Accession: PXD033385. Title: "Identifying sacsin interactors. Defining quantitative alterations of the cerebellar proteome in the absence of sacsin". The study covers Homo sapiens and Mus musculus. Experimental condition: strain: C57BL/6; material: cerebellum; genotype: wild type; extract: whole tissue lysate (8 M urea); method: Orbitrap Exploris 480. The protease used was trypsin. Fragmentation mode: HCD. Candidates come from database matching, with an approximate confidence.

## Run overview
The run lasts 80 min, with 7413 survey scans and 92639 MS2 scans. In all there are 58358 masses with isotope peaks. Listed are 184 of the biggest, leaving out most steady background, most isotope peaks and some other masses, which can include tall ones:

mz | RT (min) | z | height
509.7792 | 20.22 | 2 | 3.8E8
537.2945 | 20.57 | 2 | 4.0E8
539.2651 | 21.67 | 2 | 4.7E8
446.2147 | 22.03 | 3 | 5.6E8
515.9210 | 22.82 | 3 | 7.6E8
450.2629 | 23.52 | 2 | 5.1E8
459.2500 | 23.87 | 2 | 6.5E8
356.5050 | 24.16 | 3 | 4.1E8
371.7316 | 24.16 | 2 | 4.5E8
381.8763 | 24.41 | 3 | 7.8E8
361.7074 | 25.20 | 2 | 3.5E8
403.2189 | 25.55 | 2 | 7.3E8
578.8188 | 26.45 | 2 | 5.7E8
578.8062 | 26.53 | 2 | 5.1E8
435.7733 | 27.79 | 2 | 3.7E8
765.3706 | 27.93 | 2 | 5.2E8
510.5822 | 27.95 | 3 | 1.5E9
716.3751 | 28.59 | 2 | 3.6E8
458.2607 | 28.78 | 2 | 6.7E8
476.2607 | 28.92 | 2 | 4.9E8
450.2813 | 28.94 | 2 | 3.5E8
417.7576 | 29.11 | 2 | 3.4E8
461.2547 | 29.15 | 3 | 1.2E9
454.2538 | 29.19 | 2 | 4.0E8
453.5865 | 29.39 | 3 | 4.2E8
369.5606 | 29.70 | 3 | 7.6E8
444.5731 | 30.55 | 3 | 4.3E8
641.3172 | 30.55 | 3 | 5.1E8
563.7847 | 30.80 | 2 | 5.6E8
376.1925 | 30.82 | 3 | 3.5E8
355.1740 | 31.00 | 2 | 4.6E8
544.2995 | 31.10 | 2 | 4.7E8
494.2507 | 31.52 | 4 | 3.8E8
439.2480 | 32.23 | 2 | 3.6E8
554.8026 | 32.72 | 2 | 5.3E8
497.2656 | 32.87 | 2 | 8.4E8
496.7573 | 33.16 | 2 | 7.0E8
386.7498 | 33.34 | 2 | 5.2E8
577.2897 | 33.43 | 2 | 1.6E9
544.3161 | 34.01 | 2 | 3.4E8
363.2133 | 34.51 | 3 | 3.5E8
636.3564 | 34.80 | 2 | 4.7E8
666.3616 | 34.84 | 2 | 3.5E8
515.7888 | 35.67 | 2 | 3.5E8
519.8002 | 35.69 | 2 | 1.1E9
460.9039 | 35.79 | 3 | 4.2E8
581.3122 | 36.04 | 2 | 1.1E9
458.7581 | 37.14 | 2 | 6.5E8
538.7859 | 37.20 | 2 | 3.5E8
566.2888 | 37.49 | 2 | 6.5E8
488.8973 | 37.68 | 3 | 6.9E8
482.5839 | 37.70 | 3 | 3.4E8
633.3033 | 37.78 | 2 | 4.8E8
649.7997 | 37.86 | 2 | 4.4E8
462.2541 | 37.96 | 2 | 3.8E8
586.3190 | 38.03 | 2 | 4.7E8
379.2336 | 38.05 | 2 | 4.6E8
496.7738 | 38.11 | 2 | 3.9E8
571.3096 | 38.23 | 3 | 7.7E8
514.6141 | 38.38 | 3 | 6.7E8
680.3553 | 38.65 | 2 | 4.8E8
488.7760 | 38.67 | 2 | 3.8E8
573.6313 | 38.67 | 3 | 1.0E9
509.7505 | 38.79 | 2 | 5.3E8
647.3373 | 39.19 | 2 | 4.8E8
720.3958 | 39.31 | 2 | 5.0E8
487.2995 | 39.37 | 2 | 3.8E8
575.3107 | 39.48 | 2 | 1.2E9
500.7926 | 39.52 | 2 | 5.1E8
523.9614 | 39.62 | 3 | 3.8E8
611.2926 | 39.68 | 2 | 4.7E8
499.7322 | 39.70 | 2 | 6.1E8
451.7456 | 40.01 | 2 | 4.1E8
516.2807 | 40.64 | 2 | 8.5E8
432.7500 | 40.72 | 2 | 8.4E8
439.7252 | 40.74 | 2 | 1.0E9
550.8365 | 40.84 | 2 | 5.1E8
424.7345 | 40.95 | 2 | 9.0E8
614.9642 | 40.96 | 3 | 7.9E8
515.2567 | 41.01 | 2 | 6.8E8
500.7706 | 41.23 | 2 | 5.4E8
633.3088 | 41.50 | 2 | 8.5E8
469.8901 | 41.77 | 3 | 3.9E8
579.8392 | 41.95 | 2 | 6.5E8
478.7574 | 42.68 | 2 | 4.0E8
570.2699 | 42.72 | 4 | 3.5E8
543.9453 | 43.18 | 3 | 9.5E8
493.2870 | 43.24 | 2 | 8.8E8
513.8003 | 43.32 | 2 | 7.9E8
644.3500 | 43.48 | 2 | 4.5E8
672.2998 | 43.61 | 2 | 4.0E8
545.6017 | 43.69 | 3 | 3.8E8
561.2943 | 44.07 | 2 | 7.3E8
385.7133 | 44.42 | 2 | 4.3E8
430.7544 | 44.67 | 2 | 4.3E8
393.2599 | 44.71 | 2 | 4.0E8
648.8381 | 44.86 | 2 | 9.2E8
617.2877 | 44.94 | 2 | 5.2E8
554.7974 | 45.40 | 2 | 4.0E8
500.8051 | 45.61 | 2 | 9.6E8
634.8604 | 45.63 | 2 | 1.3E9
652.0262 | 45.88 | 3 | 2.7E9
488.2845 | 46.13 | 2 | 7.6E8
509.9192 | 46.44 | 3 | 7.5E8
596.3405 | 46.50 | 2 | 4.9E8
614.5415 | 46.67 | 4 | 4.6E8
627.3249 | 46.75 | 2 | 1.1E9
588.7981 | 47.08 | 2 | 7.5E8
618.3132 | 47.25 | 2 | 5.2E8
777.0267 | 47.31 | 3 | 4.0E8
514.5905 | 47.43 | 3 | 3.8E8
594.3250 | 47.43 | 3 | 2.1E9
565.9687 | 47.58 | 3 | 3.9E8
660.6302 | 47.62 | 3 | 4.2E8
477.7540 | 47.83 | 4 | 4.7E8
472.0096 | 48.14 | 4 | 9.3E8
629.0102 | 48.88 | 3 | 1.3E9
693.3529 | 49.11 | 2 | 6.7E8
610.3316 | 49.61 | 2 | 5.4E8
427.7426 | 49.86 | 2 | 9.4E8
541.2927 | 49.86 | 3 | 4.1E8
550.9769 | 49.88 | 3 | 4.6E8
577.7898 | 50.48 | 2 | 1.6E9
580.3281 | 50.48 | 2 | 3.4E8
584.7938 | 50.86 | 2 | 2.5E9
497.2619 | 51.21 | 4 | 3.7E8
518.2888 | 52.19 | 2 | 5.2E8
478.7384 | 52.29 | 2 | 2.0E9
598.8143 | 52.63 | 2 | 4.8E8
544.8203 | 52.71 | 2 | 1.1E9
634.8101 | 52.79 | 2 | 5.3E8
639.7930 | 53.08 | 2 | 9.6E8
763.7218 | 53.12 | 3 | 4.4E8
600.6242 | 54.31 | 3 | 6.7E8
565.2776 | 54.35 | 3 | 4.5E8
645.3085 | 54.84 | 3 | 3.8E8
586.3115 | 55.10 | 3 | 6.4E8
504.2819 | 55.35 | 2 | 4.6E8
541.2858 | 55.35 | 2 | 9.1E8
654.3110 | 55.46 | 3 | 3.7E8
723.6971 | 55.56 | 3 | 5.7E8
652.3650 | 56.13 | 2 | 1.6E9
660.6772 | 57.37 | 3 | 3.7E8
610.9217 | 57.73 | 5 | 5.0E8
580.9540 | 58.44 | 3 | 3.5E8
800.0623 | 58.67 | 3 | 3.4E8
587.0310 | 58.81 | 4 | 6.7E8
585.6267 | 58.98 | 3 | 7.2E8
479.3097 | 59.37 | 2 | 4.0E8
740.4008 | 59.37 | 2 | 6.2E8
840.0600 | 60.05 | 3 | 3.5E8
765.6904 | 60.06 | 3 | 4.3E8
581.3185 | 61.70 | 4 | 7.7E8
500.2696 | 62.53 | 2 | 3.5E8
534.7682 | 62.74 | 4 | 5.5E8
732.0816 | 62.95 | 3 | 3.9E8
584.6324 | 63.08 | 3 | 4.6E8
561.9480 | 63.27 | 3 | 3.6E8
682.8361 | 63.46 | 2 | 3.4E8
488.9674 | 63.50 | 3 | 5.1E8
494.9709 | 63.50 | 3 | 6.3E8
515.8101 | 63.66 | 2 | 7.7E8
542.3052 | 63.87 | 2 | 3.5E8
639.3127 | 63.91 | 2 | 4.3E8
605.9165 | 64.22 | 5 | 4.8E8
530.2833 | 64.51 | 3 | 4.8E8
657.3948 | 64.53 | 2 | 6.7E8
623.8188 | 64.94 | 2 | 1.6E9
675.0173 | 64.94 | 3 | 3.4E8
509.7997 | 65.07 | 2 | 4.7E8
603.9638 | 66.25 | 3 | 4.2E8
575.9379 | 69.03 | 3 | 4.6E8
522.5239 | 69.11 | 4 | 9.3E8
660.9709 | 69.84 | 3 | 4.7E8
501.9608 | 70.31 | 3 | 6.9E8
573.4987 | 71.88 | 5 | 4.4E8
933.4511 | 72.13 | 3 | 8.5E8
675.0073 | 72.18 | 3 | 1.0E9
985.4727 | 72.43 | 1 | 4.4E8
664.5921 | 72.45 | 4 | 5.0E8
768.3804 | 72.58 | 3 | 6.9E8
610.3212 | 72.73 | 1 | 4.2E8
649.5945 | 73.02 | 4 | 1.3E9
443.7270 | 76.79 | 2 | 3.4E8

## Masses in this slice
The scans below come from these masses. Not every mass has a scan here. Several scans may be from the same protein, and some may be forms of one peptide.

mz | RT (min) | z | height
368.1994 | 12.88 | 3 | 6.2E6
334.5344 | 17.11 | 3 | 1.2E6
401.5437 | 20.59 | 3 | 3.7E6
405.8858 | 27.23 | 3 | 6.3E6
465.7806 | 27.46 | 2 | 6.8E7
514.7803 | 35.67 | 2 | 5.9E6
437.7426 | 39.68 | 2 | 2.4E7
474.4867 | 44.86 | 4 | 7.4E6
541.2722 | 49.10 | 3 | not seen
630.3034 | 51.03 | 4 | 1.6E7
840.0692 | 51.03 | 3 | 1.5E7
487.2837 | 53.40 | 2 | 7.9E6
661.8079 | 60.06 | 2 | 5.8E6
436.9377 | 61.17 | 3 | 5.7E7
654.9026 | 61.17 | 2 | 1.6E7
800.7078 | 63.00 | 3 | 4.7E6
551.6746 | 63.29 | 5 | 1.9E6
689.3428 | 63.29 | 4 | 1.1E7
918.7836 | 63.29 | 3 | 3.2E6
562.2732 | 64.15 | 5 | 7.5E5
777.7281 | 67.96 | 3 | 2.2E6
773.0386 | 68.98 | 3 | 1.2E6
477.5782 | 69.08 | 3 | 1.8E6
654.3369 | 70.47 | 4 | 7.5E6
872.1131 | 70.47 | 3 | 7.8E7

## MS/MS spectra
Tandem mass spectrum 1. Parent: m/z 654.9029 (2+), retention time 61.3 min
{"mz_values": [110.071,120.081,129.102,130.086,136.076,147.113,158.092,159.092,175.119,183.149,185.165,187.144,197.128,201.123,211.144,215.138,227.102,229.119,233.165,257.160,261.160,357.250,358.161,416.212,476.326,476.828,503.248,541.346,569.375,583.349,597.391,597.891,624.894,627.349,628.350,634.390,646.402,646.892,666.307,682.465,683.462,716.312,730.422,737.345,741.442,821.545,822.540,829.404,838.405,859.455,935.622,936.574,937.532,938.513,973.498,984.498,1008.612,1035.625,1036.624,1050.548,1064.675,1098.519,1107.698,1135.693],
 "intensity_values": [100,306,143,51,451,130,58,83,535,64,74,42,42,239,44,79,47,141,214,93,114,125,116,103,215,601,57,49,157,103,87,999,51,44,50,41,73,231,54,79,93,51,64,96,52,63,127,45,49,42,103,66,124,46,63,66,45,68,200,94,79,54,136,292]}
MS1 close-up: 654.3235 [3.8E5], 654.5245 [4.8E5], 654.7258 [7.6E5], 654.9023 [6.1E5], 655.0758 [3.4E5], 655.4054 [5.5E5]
ID: DLEIRIPVVVR
Confidence: 0.99
Peak assignments: 158.09 is y1-NH3 | 175.12 is y1 | 201.12 is a2 | 229.12 is b2 | 257.16 is y2-NH3 | 358.16 is b3 | 476.33 is y8^2 | 569.38 is y5 | 597.39 is y10^2 | 627.35 is b5 | 646.40 is parent-NH3^2 | 682.47 is y6 | 821.55 is y7-NH3 | 1035.63 is b9
Likely interfering peptide: QETEVELYNEFPEPIK, 3+, precursor 655.66. Ions: 147.11 is y1 | 357.25 is y3 | 583.35 is y5 | 716.31 is b6 | 859.46 is y7 | 973.50 is y8

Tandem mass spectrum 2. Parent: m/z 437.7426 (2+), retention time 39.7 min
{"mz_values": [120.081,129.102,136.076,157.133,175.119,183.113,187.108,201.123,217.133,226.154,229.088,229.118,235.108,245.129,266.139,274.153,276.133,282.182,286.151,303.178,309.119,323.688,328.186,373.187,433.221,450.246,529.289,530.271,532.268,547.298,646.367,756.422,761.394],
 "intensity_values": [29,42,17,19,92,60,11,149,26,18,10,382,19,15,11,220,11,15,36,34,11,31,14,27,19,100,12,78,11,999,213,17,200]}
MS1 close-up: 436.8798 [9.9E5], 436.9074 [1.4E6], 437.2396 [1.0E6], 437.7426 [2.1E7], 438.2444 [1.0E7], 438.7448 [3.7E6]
ID: LDVPFQR
Confidence: 0.99
Peak assignments: 120.08 is immonium F | 175.12 is y1 | 201.12 is a2 | 217.13 is int. PF-CO | 229.12 is b2 | 245.13 is int. PF | 274.15 is y4^2 | 276.13 is int. FQ | 286.15 is y2-NH3 | 303.18 is y2 | 323.69 is y5^2 | 328.19 is b3 | 373.19 is int. PFQ | 433.22 is y3-NH3 | 450.25 is y3 | 529.29 is y4-H2O | 530.27 is y4-NH3 | 547.30 is y4 | 646.37 is y5 | 761.39 is y6

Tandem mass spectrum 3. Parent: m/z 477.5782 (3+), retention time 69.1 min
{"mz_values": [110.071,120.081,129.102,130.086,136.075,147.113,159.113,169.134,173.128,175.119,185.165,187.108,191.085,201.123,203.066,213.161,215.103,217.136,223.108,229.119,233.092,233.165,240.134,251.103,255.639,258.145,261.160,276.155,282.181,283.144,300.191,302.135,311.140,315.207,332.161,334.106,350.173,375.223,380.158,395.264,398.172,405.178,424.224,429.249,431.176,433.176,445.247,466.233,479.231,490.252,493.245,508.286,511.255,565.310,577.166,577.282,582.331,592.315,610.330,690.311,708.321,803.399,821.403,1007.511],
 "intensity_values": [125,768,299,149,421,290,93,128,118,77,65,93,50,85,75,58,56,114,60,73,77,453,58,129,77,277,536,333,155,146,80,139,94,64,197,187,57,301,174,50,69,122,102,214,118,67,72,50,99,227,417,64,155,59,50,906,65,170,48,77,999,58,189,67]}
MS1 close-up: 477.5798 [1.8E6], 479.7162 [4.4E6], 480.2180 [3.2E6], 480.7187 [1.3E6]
ID: LFYSVLMSDVEK
Confidence: 0.99
Peak assignments: 120.08 is immonium F | 129.10 is y1-H2O | 130.09 is y1-NH3 | 136.08 is immonium Y | 147.11 is y1 | 159.11 is int. SV-CO | 185.17 is int. VL-CO | 187.11 is int. SV | 201.12 is int. VE-CO | 203.07 is int. SD | 213.16 is int. VL | 215.10 is int. DV | 223.11 is int. YS-CO | 229.12 is int. VE | 233.09 is int. YS-H2O | 233.17 is a2 | 251.10 is int. YS | 258.15 is y2-H2O | 261.16 is b2 | 276.16 is y2 | 282.18 is int. SVL-H2O | 283.14 is int. FY-CO | 300.19 is int. SVL | 302.14 is int. SDV | 311.14 is int. FY | 332.16 is int. LMS | 334.11 is int. MSD | 350.17 is int. YSV | 375.22 is y3 | 380.16 is int. FYS-H2O | 398.17 is int. FYS | 424.22 is b3 | 431.18 is int. SDVE | 433.18 is int. MSDV | 490.25 is y4 | 493.25 is b4-H2O | 511.26 is b4 | 577.28 is y5 | 582.33 is a5 | 592.32 is b5-H2O | 610.33 is b5 | 690.31 is y6-H2O | 708.32 is y6 | 803.40 is y7-H2O | 821.40 is y7 | 1007.51 is y9

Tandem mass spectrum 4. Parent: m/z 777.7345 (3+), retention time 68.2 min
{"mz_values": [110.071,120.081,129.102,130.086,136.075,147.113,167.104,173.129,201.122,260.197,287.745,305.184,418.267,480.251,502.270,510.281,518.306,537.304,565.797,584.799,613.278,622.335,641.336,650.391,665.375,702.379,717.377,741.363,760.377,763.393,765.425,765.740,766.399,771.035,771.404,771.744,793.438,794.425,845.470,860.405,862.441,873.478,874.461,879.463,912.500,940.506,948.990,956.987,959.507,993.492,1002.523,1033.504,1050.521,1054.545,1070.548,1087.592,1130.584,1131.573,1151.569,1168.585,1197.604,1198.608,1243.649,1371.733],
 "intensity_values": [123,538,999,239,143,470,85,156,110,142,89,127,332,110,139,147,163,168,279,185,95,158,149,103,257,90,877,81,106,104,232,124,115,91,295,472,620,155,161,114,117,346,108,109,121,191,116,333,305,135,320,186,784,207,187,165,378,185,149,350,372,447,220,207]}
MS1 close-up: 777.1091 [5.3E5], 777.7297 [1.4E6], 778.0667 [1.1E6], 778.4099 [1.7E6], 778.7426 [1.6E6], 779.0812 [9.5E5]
ID: RLFTFQFNNLGNNDINYIK
Confidence: 0.99
Peak assignments: 120.08 is immonium F | 129.10 is y1-H2O | 130.09 is y1-NH3 | 136.08 is immonium Y | 147.11 is y1 | 260.20 is y2 | 518.31 is b4 | 537.30 is y4 | 584.80 is b9^2 | 641.34 is b10^2 | 650.39 is y5 | 665.38 is b5 | 765.43 is y6 | 771.74 is parent-H2O^3 | 793.44 is b6 | 862.44 is y7-NH3 | 879.46 is y7 | 940.51 is b7 | 993.49 is y8 | 1033.50 is y9-NH3 | 1050.52 is y9 | 1054.55 is b8 | 1151.57 is b9-NH3 | 1168.59 is b9

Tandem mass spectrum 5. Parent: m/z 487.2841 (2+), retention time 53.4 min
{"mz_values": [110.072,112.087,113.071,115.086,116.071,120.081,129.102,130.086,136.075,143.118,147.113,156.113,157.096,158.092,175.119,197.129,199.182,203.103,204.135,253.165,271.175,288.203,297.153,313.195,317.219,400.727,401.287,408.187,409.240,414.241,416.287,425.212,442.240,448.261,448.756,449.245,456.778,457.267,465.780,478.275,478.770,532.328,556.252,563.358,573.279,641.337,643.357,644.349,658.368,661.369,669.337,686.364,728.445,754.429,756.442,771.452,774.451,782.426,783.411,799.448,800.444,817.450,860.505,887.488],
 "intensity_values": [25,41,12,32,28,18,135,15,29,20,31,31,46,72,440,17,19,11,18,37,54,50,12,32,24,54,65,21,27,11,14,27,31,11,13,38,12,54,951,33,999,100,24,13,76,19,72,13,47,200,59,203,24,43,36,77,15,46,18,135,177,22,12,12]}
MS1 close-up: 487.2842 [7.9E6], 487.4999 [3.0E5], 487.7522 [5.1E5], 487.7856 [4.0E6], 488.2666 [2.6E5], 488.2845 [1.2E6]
ID: [Carbamyl]-LREMLIR
Confidence: 0.90
Peak assignments: 112.09 is immonium R-NH3 | 129.10 is a1 | 157.10 is b1 | 158.09 is y1-NH3 | 175.12 is y1 | 271.18 is y2-NH3 | 288.20 is y2 | 313.20 is b2 | 400.73 is y6-NH3^2 | 401.29 is y3 | 409.24 is y6^2 | 414.24 is a3 | 425.21 is b3-NH3 | 442.24 is b3 | 478.28 is parent-H2O^2 | 478.77 is parent-NH3^2 | 532.33 is y4 | 556.25 is b4-NH3 | 573.28 is b4 | 643.36 is y5-H2O | 644.35 is y5-NH3 | 658.37 is a5 | 661.37 is y5 | 669.34 is b5-NH3 | 686.36 is b5 | 771.45 is a6 | 782.43 is b6-NH3 | 799.45 is b6 | 800.44 is y6-NH3

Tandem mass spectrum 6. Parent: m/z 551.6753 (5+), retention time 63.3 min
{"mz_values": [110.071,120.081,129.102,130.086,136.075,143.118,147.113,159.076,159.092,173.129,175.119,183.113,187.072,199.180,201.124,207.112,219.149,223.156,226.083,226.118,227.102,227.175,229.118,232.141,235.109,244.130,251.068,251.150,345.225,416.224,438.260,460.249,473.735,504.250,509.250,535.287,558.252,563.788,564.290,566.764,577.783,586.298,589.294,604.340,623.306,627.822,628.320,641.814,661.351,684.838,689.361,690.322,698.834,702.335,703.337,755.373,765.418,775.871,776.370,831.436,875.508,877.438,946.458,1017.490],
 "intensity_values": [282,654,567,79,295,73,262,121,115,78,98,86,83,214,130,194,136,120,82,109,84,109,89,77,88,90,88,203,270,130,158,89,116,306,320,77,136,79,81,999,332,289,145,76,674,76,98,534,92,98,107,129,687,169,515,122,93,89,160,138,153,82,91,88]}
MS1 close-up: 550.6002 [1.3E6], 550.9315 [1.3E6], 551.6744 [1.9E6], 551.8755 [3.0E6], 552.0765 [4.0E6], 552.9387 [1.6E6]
ID: HLEIFHTEFQNLLDADKNEDLGR
Confidence: 0.99
Peak assignments: 110.07 is immonium H | 120.08 is immonium F | 159.08 is int. DA-CO | 175.12 is y1 | 187.07 is int. DA | 199.18 is int. LL-CO | 201.12 is int. LD-CO | 223.16 is a2 | 227.18 is int. LL | 229.12 is int. LD | 232.14 is y2 | 244.13 is int. DK | 251.15 is b2 | 345.23 is y3 | 416.22 is y7^2 | 460.25 is y4 | 473.74 is y8^2 | 504.25 is b8^2 | 509.25 is y9^2 | 558.25 is y10-NH3^2 | 566.76 is y10^2 | 577.78 is b9^2 | 589.29 is y5 | 623.31 is y11^2 | 641.81 is b10^2 | 690.32 is b11-NH3^2 | 698.83 is b11^2 | 703.34 is y6 | 755.37 is b12^2 | 831.44 is y7 | 946.46 is y8 | 1017.49 is y9

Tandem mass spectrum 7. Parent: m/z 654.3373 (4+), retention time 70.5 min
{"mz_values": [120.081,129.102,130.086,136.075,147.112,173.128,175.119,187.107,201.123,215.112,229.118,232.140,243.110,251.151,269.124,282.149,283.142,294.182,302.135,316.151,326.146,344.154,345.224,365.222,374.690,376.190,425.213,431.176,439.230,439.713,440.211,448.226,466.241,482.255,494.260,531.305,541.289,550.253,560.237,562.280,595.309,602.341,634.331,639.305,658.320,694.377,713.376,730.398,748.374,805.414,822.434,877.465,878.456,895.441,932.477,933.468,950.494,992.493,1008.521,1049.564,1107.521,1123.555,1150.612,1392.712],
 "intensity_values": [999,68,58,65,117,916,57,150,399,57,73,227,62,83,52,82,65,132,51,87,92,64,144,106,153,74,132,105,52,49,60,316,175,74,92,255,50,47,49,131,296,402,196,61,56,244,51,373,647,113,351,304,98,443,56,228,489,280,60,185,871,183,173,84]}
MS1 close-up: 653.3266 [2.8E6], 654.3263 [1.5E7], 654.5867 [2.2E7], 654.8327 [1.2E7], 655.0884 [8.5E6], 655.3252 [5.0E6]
ID: LHGGTPANFLDVGGGATVQQVTEAFK
Confidence: 0.99
Peak assignments: 120.08 is immonium F | 129.10 is y1-H2O | 130.09 is y1-NH3 | 147.11 is y1 | 173.13 is int. TV-CO | 201.12 is int. TV | 229.12 is int. LD | 243.11 is int. GGGA | 251.15 is b2 | 282.15 is b6^2 | 283.14 is int. PAN | 294.18 is y2 | 302.14 is int. TEA | 365.22 is y3 | 374.69 is b8^2 | 376.19 is int. FLD | 439.71 is b9-NH3^2 | 448.23 is b9^2 | 466.24 is b5 | 494.26 is y4 | 562.28 is b11^2 | 595.31 is y5 | 634.33 is b7 | 658.32 is int. PANFLD | 694.38 is y6 | 748.37 is b8 | 805.41 is y7-NH3 | 822.43 is y7 | 895.44 is b9 | 932.48 is y8-H2O | 933.47 is y8-NH3 | 950.49 is y8 | 1008.52 is b10 | 1049.56 is y9 | 1123.56 is b11 | 1150.61 is y10 | 1392.71 is y14

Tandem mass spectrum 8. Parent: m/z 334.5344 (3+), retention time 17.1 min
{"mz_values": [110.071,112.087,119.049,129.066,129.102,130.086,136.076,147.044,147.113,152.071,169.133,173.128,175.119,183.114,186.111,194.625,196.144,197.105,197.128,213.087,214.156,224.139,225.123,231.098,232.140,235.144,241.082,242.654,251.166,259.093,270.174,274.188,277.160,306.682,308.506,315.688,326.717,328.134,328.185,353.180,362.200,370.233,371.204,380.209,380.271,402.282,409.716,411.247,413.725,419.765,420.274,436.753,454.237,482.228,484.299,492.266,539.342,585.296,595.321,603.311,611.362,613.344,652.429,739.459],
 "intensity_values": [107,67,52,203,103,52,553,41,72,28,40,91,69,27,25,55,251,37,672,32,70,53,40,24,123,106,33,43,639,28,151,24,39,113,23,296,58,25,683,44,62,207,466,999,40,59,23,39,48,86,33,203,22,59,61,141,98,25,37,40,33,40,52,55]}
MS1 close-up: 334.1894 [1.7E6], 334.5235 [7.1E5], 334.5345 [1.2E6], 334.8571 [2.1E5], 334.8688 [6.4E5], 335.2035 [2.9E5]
ID: YVSLHVRK
Confidence: 0.99
Peak assignments: 110.07 is immonium H | 112.09 is immonium R-NH3 | 129.10 is y1-H2O | 130.09 is y1-NH3 | 136.08 is immonium Y | 147.11 is y1 | 235.14 is a2 | 270.17 is y4^2 | 326.72 is y5^2 | 370.23 is y6^2 | 402.28 is y3 | 419.77 is y7^2 | 539.34 is y4 | 652.43 is y5 | 739.46 is y6

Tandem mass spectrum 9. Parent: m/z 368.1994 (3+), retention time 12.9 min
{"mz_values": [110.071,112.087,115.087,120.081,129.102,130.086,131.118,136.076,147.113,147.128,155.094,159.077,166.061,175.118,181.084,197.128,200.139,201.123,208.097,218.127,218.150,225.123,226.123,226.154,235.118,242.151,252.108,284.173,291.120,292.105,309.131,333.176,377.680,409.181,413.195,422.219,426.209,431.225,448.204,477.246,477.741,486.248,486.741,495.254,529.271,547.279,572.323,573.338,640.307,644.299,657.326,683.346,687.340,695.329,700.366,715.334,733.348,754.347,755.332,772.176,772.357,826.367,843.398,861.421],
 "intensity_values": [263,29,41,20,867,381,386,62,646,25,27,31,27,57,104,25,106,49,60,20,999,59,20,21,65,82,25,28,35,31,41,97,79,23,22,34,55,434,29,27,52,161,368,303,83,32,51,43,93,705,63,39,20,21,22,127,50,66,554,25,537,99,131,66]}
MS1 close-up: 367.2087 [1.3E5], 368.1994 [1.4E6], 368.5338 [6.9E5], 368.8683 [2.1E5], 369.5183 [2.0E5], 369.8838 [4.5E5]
ID: LQGTRVDDAK
Confidence: 0.99
Peak assignments: 112.09 is immonium R-NH3 | 129.10 is y1-H2O | 130.09 is y1-NH3 | 147.11 is y1 | 159.08 is int. GT | 200.14 is y2-H2O | 201.12 is y2-NH3 | 218.15 is y2 | 225.12 is b2-NH3 | 242.15 is b2 | 333.18 is y3 | 422.22 is y8-H2O^2 | 431.23 is y8^2 | 448.20 is y4 | 486.25 is y9-H2O^2 | 486.74 is y9-NH3^2 | 495.25 is y9^2

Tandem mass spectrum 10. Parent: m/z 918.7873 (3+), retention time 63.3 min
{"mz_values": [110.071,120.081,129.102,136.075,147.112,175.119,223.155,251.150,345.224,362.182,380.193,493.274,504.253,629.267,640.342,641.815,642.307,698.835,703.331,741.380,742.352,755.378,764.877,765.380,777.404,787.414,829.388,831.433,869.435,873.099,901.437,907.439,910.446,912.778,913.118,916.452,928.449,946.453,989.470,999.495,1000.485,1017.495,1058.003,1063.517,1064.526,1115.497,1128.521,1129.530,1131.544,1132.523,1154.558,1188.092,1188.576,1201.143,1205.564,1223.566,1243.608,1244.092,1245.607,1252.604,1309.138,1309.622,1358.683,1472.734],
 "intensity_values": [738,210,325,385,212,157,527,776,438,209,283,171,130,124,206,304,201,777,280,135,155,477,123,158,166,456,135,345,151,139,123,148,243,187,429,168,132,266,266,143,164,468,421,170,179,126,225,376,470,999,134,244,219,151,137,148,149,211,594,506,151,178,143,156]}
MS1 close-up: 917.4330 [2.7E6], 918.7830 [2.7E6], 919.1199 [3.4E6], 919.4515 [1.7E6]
The same neutral mass as scan 6, in a different charge state and at about the same time. Shared peaks include scan 6's b11^2, b12^2, y1, y3, y6, y7, y8 and y9.
ID: HLEIFHTEFQNLLDADKNEDLGR
Confidence: 0.99
Peak assignments: 110.07 is immonium H | 120.08 is immonium F | 175.12 is y1 | 223.16 is a2 | 251.15 is b2 | 345.22 is y3 | 362.18 is b3-H2O | 380.19 is b3 | 493.27 is b4 | 504.25 is b8^2 | 640.34 is b5 | 641.82 is b10^2 | 698.84 is b11^2 | 703.33 is y6 | 755.38 is b12^2 | 777.40 is b6 | 831.43 is y7 | 869.44 is b14^2 | 873.10 is y22^3 | 912.78 is parent-H2O^3 | 913.12 is parent-NH3^3 | 928.45 is y8-H2O | 946.45 is y8 | 989.47 is y17^2 | 999.50 is y9-H2O | 1017.50 is y9 | 1058.00 is y18^2 | 1115.50 is y10-NH3 | 1131.54 is y19^2 | 1132.52 is y10 | 1154.56 is b9 | 1188.09 is y20^2 | 1205.56 is b20^2 | 1243.61 is y21-H2O^2 | 1244.09 is y21-NH3^2 | 1245.61 is y11 | 1252.60 is y21^2 | 1309.14 is y22^2 | 1358.68 is y12 | 1472.73 is y13
Likely interfering peptide: AYHEQLSVAEITNAC[Carbamidomethyl]FEPANQMVK, 3+, precursor 917.43. Ions: 147.11 is y1 | 629.27 is b5 | 742.35 is b6 | 787.41 is y7 | 829.39 is b7 | 916.45 is y8 | 1063.52 is y9

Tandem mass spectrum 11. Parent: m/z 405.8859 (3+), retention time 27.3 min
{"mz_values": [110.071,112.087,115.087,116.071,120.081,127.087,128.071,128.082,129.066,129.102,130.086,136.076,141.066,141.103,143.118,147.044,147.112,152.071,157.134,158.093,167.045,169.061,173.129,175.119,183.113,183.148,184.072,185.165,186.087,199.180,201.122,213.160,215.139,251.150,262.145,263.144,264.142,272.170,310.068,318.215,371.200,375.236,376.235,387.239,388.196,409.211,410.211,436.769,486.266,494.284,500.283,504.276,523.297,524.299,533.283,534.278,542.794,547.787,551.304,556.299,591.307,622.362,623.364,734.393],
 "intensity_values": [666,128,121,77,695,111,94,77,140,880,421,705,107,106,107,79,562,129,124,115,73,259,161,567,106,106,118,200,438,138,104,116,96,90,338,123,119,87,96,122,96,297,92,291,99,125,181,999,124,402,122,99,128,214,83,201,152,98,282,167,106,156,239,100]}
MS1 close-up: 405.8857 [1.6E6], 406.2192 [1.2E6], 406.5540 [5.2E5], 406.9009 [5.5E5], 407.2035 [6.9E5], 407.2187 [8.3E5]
ID: NNDVRLELSR
Confidence: 0.99
Peak assignments: 112.09 is immonium R-NH3 | 158.09 is y1-NH3 | 175.12 is y1 | 375.24 is y3 | 387.24 is y6^2 | 436.77 is y7^2 | 486.27 is y4-H2O | 494.28 is y8^2 | 504.28 is y4 | 542.79 is y9-NH3^2 | 551.30 is y9^2

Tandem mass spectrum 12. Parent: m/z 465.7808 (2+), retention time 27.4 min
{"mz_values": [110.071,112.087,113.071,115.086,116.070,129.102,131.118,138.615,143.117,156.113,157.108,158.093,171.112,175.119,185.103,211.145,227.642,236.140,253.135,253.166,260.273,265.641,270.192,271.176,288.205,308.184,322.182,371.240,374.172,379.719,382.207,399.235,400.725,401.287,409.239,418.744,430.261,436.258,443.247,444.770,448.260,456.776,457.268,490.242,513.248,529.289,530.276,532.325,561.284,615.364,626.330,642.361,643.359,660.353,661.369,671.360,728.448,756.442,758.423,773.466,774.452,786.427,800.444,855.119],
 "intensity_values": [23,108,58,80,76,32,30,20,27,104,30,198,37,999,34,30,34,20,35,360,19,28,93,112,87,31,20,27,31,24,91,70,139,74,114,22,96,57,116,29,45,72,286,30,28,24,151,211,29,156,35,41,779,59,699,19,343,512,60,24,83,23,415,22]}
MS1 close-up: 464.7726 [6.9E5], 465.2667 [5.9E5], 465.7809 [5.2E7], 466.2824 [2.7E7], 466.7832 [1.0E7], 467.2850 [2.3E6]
Against scan 5, the neutral mass is about 43.01 Da lighter. The peaks in common include that scan's y1, y2, y3, y4, y5 and y6^2. Shifted by that mass: that scan's b2 to 270.19, b3 to 399.24, b4 to 530.28, b5 to 643.36, b6 to 756.44.
ID: LREMLIR
Confidence: 0.99
Peak assignments: 112.09 is immonium R-NH3 | 157.11 is y1-H2O | 158.09 is y1-NH3 | 175.12 is y1 | 253.17 is b2-NH3 | 265.64 is b4^2 | 270.19 is b2 | 271.18 is y2-NH3 | 288.21 is y2 | 322.18 is b5^2 | 371.24 is a3 | 374.17 is int. EML | 382.21 is b3-NH3 | 399.24 is b3 | 400.73 is y6-NH3^2 | 401.29 is y3 | 409.24 is y6^2 | 456.78 is parent-H2O^2 | 457.27 is parent-NH3^2 | 513.25 is b4-NH3 | 530.28 is b4 | 532.33 is y4 | 615.36 is a5 | 626.33 is b5-NH3 | 643.36 is b5 | 661.37 is y5 | 728.45 is a6 | 756.44 is b6 | 800.44 is y6-NH3

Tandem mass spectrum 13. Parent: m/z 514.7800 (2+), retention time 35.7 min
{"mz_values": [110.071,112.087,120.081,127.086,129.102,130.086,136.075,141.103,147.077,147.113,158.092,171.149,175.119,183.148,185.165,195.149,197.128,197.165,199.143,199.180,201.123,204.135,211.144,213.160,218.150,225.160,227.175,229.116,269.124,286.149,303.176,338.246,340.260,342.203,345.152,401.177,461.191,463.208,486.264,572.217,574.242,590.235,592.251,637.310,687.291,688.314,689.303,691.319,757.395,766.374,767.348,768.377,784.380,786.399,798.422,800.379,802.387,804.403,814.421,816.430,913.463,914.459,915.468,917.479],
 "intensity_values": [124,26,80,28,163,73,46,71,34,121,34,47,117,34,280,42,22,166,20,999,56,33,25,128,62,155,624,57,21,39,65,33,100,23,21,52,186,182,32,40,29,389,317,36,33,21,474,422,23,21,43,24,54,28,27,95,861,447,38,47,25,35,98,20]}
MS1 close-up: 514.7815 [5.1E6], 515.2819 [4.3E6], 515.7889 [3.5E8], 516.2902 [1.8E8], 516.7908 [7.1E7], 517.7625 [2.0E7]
ID: LLPELC[Carbamidomethyl]QR
Confidence: 0.75
Other candidates: LLPLEC[Carbamidomethyl]QR, 0.25
These differ by one swap of neighbours.
Peak assignments (top candidate): 112.09 is immonium R-NH3 | 158.09 is y1-NH3 | 175.12 is y1 | 199.18 is a2 | 227.18 is b2 | 286.15 is y2-NH3 | 303.18 is y2 | 463.21 is y3 | 688.31 is y5-NH3 | 784.38 is y6-H2O | 802.39 is y6 | 915.47 is y7

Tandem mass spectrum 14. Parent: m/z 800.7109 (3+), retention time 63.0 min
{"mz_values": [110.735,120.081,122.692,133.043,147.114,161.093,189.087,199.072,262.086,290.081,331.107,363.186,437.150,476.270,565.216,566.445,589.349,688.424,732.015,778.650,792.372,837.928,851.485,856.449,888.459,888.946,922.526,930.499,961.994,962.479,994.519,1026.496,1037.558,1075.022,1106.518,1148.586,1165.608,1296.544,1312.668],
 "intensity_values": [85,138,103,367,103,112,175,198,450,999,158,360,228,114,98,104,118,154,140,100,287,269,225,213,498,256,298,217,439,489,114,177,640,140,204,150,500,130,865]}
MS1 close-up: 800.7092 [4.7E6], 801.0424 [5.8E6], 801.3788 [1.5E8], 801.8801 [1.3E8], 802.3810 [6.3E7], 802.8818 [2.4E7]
ID: TSC[Carbamidomethyl]EFTGDILRTPVSEDM[Oxidation]LGR
Confidence: 0.25
Other candidates: TSC[Carbamidomethyl]EFTGDILRTP[Oxidation]VSEDMLGR, 0.10; other, 0.65
The peaks do not settle the modification site.
Peak assignments (top candidate): 120.08 is immonium F | 133.04 is immonium C(cam) | 161.09 is a2 | 189.09 is b2 | 331.11 is b3-H2O | 437.15 is int. C[Carbamidomethyl]EF | 837.93 is y15^2 | 856.45 is y16-CH4SO^2 | 888.46 is y16^2 | 961.99 is y17^2 | 1026.50 is y18^2 | 1106.52 is y19^2

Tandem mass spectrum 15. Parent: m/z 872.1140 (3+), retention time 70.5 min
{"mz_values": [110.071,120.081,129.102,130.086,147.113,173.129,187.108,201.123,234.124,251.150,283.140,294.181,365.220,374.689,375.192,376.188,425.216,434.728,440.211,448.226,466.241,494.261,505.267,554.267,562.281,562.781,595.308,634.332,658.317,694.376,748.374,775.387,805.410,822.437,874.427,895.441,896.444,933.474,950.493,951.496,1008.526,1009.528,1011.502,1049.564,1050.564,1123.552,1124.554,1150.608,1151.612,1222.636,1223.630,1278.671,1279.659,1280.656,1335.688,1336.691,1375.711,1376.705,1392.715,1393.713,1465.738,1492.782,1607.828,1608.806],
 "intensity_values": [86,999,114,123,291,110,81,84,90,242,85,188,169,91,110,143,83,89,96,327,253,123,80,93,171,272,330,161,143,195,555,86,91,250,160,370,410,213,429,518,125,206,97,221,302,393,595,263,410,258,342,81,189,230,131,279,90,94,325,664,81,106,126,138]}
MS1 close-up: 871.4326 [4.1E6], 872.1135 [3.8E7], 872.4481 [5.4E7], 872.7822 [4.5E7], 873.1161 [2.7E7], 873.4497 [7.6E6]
The same neutral mass as scan 7, in a different charge state and at about the same time. Shared peaks include scan 7's y4, y5, y6, y7, y8, y9, y10 and y14.
ID: LHGGTPANFLDVGGGATVQQVTEAFK
Confidence: 0.99
Peak assignments: 110.07 is immonium H | 120.08 is immonium F | 129.10 is y1-H2O | 130.09 is y1-NH3 | 147.11 is y1 | 173.13 is int. TV-CO | 201.12 is int. TV | 251.15 is b2 | 283.14 is int. PAN | 294.18 is y2 | 365.22 is y3 | 374.69 is b8^2 | 376.19 is int. FLD | 448.23 is b9^2 | 466.24 is b5 | 494.26 is y4 | 562.28 is b11^2 | 595.31 is y5 | 634.33 is b7 | 658.32 is int. PANFLD | 694.38 is y6 | 748.37 is b8 | 805.41 is y7-NH3 | 822.44 is y7 | 895.44 is b9 | 896.44 is b9 iso1 | 933.47 is y8-NH3 | 950.49 is y8 | 1008.53 is b10 | 1049.56 is y9 | 1123.55 is b11 | 1150.61 is y10 | 1222.64 is b12 | 1223.63 is b12 iso1 | 1278.67 is y12 | 1279.66 is b13 | 1280.66 is b13 iso1 | 1335.69 is y13 | 1392.72 is y14

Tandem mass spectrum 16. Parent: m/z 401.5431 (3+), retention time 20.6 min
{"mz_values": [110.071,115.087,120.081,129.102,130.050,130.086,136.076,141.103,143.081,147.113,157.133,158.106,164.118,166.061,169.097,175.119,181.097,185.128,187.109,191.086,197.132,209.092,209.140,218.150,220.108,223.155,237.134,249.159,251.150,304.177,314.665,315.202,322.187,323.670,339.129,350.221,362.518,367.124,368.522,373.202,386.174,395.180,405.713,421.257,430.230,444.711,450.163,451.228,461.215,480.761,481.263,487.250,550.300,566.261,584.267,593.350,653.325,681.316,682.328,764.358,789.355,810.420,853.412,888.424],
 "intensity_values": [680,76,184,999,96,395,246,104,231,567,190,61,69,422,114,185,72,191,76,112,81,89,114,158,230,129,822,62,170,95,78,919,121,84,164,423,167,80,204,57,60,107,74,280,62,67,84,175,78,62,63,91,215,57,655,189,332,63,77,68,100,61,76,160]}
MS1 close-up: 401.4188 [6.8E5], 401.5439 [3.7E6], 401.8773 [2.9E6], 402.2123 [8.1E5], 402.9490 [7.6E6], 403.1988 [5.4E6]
ID: VHLAEPS[Dehydrated]GDPAK
Confidence: 0.85
Other candidates: other, 0.15
Peak assignments: 110.07 is immonium H | 129.10 is y1-H2O | 130.09 is y1-NH3 | 141.10 is int. PA-CO | 147.11 is y1 | 157.13 is int. LA-CO | 158.11 is y3^2 | 169.10 is int. PA | 185.13 is int. LA | 209.14 is a2 | 218.15 is y2 | 223.16 is int. HL-CO | 237.13 is b2 | 251.15 is int. HL | 315.20 is y3 | 322.19 is int. HLA | 339.13 is int. PS[Dehydrated]GD | 350.22 is b3 | 368.52 is y11^3 | 421.26 is b4 | 430.23 is y4 | 444.71 is b9^2 | 451.23 is int. HLAE | 487.25 is y5 | 550.30 is b5 | 653.33 is y7 | 764.36 is y8-H2O | 853.41 is y9 | 888.42 is b9

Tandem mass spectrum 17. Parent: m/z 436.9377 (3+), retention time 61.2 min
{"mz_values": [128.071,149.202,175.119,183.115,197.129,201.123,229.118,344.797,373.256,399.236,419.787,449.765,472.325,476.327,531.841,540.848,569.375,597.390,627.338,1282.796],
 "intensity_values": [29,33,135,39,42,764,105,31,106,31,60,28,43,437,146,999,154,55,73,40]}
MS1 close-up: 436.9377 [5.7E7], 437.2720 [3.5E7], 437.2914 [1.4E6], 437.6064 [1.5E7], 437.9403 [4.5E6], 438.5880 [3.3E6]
Same neutral mass as scan 1, at another charge and at about the same time. Shared peaks include scan 1's b2, y1, y5, y8^2 and y10^2.
ID: DLEIRIPVVVR
Confidence: 0.99
Peak assignments: 175.12 is y1 | 197.13 is int. PV | 201.12 is a2 | 229.12 is b2 | 373.26 is y3 | 399.24 is int. EIR | 419.79 is y7^2 | 472.33 is y4 | 476.33 is y8^2 | 531.84 is y9-H2O^2 | 540.85 is y9^2 | 569.38 is y5 | 597.39 is y10^2

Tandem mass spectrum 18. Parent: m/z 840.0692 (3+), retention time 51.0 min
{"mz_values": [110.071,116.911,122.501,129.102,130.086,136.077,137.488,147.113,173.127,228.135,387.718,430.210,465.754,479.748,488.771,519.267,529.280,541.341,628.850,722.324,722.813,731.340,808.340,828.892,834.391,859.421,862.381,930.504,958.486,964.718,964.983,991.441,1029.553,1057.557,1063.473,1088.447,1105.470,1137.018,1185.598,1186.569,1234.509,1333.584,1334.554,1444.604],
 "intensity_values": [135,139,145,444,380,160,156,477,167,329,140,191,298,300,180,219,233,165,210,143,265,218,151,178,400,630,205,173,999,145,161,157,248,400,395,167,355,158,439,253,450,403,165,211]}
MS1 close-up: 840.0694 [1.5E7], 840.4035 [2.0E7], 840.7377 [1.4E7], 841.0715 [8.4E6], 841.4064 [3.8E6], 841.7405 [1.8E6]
ID: ARQYPWGVVQVENENHCDFVK
Confidence: 0.99
Peak assignments: 110.07 is immonium H | 129.10 is y1-H2O | 130.09 is y1-NH3 | 136.08 is immonium Y | 147.11 is y1 | 228.14 is int. VQ | 430.21 is b7^2 | 479.75 is b8^2 | 519.27 is b4 | 529.28 is b9^2 | 722.32 is y12-H2O^2 | 722.81 is y12-NH3^2 | 834.39 is parent-NH3^3 | 859.42 is b7 | 862.38 is y7 | 958.49 is b8 | 991.44 is y8 | 1057.56 is b9 | 1063.47 is b18^2 | 1088.45 is y9-NH3 | 1105.47 is y9 | 1137.02 is b19^2 | 1185.60 is b10 | 1186.57 is b20^2 | 1234.51 is y10 | 1333.58 is y11 | 1444.60 is y12-NH3

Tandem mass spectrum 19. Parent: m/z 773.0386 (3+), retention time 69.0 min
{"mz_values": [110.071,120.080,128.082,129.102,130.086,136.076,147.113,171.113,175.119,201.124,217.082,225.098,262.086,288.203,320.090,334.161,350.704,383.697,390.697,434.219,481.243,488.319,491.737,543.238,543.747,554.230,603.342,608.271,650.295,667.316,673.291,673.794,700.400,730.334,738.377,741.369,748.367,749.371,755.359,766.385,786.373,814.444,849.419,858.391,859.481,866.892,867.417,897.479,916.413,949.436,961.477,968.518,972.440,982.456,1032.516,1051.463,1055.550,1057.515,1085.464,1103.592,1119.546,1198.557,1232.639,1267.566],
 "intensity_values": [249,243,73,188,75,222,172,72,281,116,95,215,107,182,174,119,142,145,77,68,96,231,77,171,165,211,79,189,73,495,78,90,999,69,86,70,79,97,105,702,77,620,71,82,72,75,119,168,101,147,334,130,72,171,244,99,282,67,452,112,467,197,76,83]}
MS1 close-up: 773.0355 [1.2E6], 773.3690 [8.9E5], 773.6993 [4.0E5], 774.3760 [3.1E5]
ID: SHSNQLVTDCISAM[Oxidation]NPDTVLR
Confidence: 0.90
Peak assignments: 110.07 is immonium H | 175.12 is y1 | 201.12 is int. VT | 217.08 is int. TD | 225.10 is b2 | 262.09 is int. M[Oxidation]N | 288.20 is y2 | 320.09 is int. TDC | 334.16 is b6^2 | 350.70 is y6^2 | 383.70 is b7^2 | 434.22 is b8^2 | 481.24 is y8^2 | 488.32 is y4 | 491.74 is b9^2 | 543.24 is b10^2 | 554.23 is b5 | 603.34 is y5 | 650.30 is b6-NH3 | 667.32 is b6 | 700.40 is y6 | 748.37 is b7-H2O | 766.39 is b7 | 814.44 is y7 | 849.42 is b8-H2O | 897.48 is y8-CH4SO | 961.48 is y8 | 968.52 is y9-CH4SO | 982.46 is b9 | 1032.52 is y9 | 1055.55 is y10-CH4SO | 1085.46 is b10 | 1119.55 is y10 | 1198.56 is b11 | 1232.64 is y11 | 1267.57 is b12-H2O

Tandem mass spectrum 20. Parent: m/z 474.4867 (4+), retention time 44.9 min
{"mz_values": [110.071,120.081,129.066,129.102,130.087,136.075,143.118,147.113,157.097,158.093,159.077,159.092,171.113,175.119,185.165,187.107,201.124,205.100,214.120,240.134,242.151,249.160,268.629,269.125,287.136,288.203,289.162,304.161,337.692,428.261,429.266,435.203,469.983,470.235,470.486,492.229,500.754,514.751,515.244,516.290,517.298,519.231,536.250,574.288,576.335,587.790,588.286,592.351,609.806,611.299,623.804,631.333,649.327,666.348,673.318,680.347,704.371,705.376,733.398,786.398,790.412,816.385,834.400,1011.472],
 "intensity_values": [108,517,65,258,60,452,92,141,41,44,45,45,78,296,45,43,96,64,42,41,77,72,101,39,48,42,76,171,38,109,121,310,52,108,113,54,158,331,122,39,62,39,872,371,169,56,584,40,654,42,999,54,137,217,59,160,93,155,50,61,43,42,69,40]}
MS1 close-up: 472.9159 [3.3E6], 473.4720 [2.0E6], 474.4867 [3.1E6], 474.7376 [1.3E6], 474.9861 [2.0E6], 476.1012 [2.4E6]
ID: YPRREYYFAITMER
Confidence: 0.99
Peak assignments: 120.08 is immonium F | 136.08 is immonium Y | 158.09 is y1-NH3 | 175.12 is y1 | 268.63 is y4^2 | 287.14 is y2-NH3 | 304.16 is y2 | 435.20 is y3 | 469.98 is parent-H2O^4 | 470.24 is parent-NH3^4 | 470.49 is parent-NH3^4 iso1 | 514.75 is b7^2 | 536.25 is y4 | 588.29 is b8^2 | 623.80 is b9^2 | 649.33 is y5 | 680.35 is b10^2 | 1011.47 is b7-NH3

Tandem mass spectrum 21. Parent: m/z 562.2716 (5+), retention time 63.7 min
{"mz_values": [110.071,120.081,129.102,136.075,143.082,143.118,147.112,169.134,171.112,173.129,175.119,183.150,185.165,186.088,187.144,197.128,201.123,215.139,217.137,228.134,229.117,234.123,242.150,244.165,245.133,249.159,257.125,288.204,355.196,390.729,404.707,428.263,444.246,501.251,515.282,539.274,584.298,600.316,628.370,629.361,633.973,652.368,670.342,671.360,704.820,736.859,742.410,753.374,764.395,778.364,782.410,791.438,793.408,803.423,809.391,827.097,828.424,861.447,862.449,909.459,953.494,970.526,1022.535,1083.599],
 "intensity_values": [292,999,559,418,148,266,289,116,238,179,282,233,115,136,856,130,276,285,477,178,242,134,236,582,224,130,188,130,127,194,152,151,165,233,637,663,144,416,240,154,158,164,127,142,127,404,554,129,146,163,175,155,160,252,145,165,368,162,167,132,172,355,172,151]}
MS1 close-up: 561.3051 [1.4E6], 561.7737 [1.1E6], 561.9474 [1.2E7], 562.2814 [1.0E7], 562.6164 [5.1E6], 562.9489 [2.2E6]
ID: STLMDTLFNTKFESDPATHNEPGVR
Confidence: 0.90
Peak assignments: 110.07 is immonium H | 120.08 is immonium F | 175.12 is y1 | 404.71 is y7^2 | 428.26 is y4 | 539.27 is y10^2 | 671.36 is y6 | 704.82 is y13^2 | 778.36 is y14^2 | 909.46 is y8
Likely interfering peptide: MIAGQVLDINLAAEPK, 3+, precursor 561.64. Ions: 147.11 is y1 | 244.17 is y2 | 245.13 is b2 | 444.25 is y4 | 501.25 is b5 | 515.28 is y5 | 600.32 is b6 | 628.37 is y6 | 742.41 is y7 | 970.53 is y9

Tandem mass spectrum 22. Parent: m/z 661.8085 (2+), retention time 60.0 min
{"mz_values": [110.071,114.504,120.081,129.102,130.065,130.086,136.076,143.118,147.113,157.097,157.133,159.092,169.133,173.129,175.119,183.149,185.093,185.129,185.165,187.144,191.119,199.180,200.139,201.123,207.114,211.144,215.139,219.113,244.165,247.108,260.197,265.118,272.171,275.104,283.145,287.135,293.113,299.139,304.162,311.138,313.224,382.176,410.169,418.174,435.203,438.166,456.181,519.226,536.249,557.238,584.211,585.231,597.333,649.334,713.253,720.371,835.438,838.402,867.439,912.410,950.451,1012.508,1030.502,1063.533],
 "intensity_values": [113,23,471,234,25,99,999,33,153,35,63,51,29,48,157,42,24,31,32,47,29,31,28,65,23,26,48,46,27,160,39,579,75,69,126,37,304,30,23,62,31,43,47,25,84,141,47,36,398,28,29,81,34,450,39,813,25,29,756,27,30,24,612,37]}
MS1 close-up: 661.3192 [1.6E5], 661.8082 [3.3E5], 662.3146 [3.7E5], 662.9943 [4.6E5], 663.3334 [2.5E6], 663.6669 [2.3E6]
Compared with scan 20, the neutral mass is about 572.32 Da lighter. Recurring here: scan 20's y1, y2, y3, y4 and y5.
ID: EYYFAITMER
Confidence: 0.99
Peak assignments: 120.08 is immonium F | 136.08 is immonium Y | 157.13 is int. AI-CO | 175.12 is y1 | 185.13 is int. AI | 187.14 is int. IT-CO | 191.12 is int. FA-CO | 215.14 is int. IT | 219.11 is int. FA | 265.12 is a2 | 275.10 is b2-H2O | 283.15 is int. YF-CO | 287.14 is y2-NH3 | 293.11 is b2 | 304.16 is y2 | 311.14 is int. YF | 382.18 is int. YFA | 418.17 is y3-NH3 | 435.20 is y3 | 438.17 is b3-H2O | 456.18 is b3 | 519.23 is y4-NH3 | 536.25 is y4 | 585.23 is b4-H2O | 649.33 is y5 | 720.37 is y6 | 867.44 is y7 | 1030.50 is y8

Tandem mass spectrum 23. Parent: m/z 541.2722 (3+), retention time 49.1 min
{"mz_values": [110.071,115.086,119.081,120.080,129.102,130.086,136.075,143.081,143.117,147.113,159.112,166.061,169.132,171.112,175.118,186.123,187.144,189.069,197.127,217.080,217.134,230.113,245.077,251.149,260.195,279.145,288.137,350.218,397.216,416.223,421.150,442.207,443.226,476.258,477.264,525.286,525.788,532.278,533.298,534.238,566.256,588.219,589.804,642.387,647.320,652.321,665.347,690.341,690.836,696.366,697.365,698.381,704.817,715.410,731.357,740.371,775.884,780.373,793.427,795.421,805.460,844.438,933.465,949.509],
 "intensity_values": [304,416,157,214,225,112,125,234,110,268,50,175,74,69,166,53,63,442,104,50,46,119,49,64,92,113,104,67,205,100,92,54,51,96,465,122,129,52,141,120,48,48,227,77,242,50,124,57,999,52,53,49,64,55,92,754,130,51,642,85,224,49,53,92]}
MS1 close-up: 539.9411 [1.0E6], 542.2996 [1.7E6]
ID: AAVSDELRQWYQR
Confidence: 0.99
Peak assignments: 115.09 is a2 | 136.08 is immonium Y | 143.08 is b2 | 175.12 is y1 | 525.29 is y7^2 | 525.79 is y7^2 iso1 | 589.80 is y8^2 | 647.32 is y9^2 | 652.32 is y4 | 690.84 is y10^2 | 731.36 is y11-H2O^2 | 740.37 is y11^2 | 775.88 is y12^2 | 780.37 is y5

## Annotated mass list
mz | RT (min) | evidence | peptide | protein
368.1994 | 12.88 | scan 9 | LQGTRVDDAK | Sucla2
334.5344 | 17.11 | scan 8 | YVSLHVRK | Naa10 (or a close relative)
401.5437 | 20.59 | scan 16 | VHLAEPS[Dehydrated]GDPAK | Phpt1
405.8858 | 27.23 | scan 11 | NNDVRLELSR | Nrxn1
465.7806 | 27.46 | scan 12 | LREMLIR | Septin11 (or a close relative)
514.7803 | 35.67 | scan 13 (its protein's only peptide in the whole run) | LLPELC[Carbamidomethyl]QR (uncertain) | Hps3, if the peptide is right (rests on one peptide)
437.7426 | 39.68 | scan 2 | LDVPFQR | Gdpd1
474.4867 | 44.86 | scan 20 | YPRREYYFAITMER | Sucla2
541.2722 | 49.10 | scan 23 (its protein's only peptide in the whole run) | AAVSDELRQWYQR | Frmd4a (rests on one peptide)
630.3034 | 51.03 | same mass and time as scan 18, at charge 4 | ARQYPWGVVQVENENHCDFVK | Septin11 (or a close relative)
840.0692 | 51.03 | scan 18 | ARQYPWGVVQVENENHCDFVK | Septin11 (or a close relative)
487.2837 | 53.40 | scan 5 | [Carbamyl]-LREMLIR | Septin11 (or a close relative)
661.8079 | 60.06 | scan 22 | EYYFAITMER | Sucla2
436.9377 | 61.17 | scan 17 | DLEIRIPVVVR | Sucla2
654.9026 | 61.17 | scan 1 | DLEIRIPVVVR | Sucla2
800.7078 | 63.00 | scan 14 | TSC[Carbamidomethyl]EFTGDILRTPVSEDM[Oxidation]LGR (only a guess) | Atp6v1b2, if the peptide is right
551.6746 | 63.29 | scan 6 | HLEIFHTEFQNLLDADKNEDLGR | Cul1
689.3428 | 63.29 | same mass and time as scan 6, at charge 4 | HLEIFHTEFQNLLDADKNEDLGR | Cul1
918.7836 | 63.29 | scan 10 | HLEIFHTEFQNLLDADKNEDLGR | Cul1
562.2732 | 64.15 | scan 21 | STLMDTLFNTKFESDPATHNEPGVR | Septin11
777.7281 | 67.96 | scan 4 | RLFTFQFNNLGNNDINYIK | Usp15
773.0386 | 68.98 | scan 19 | SHSNQLVTDCISAM[Oxidation]NPDTVLR | Bpnt1
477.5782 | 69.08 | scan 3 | LFYSVLMSDVEK | Me1
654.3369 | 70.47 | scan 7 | LHGGTPANFLDVGGGATVQQVTEAFK | Sucla2
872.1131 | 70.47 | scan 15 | LHGGTPANFLDVGGGATVQQVTEAFK | Sucla2

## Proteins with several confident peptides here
- Scans 1, 7, 9, 15, 17, 20 and 22: 5 peptides of Succinate--CoA ligase [ADP-forming] subunit beta, mitochondrial (Sucla2, Q9Z2I9). These scans cover residues 162-175, 337-362 and 397-417 of its 463 residues.
- Scans 5, 12, 18 and 21: 3 peptides of Septin-11 (Septin11, Q8C1B7). These scans cover residues 55-79 and 252-279 of its 431 residues. 2 of the peptides could also come from a close relative.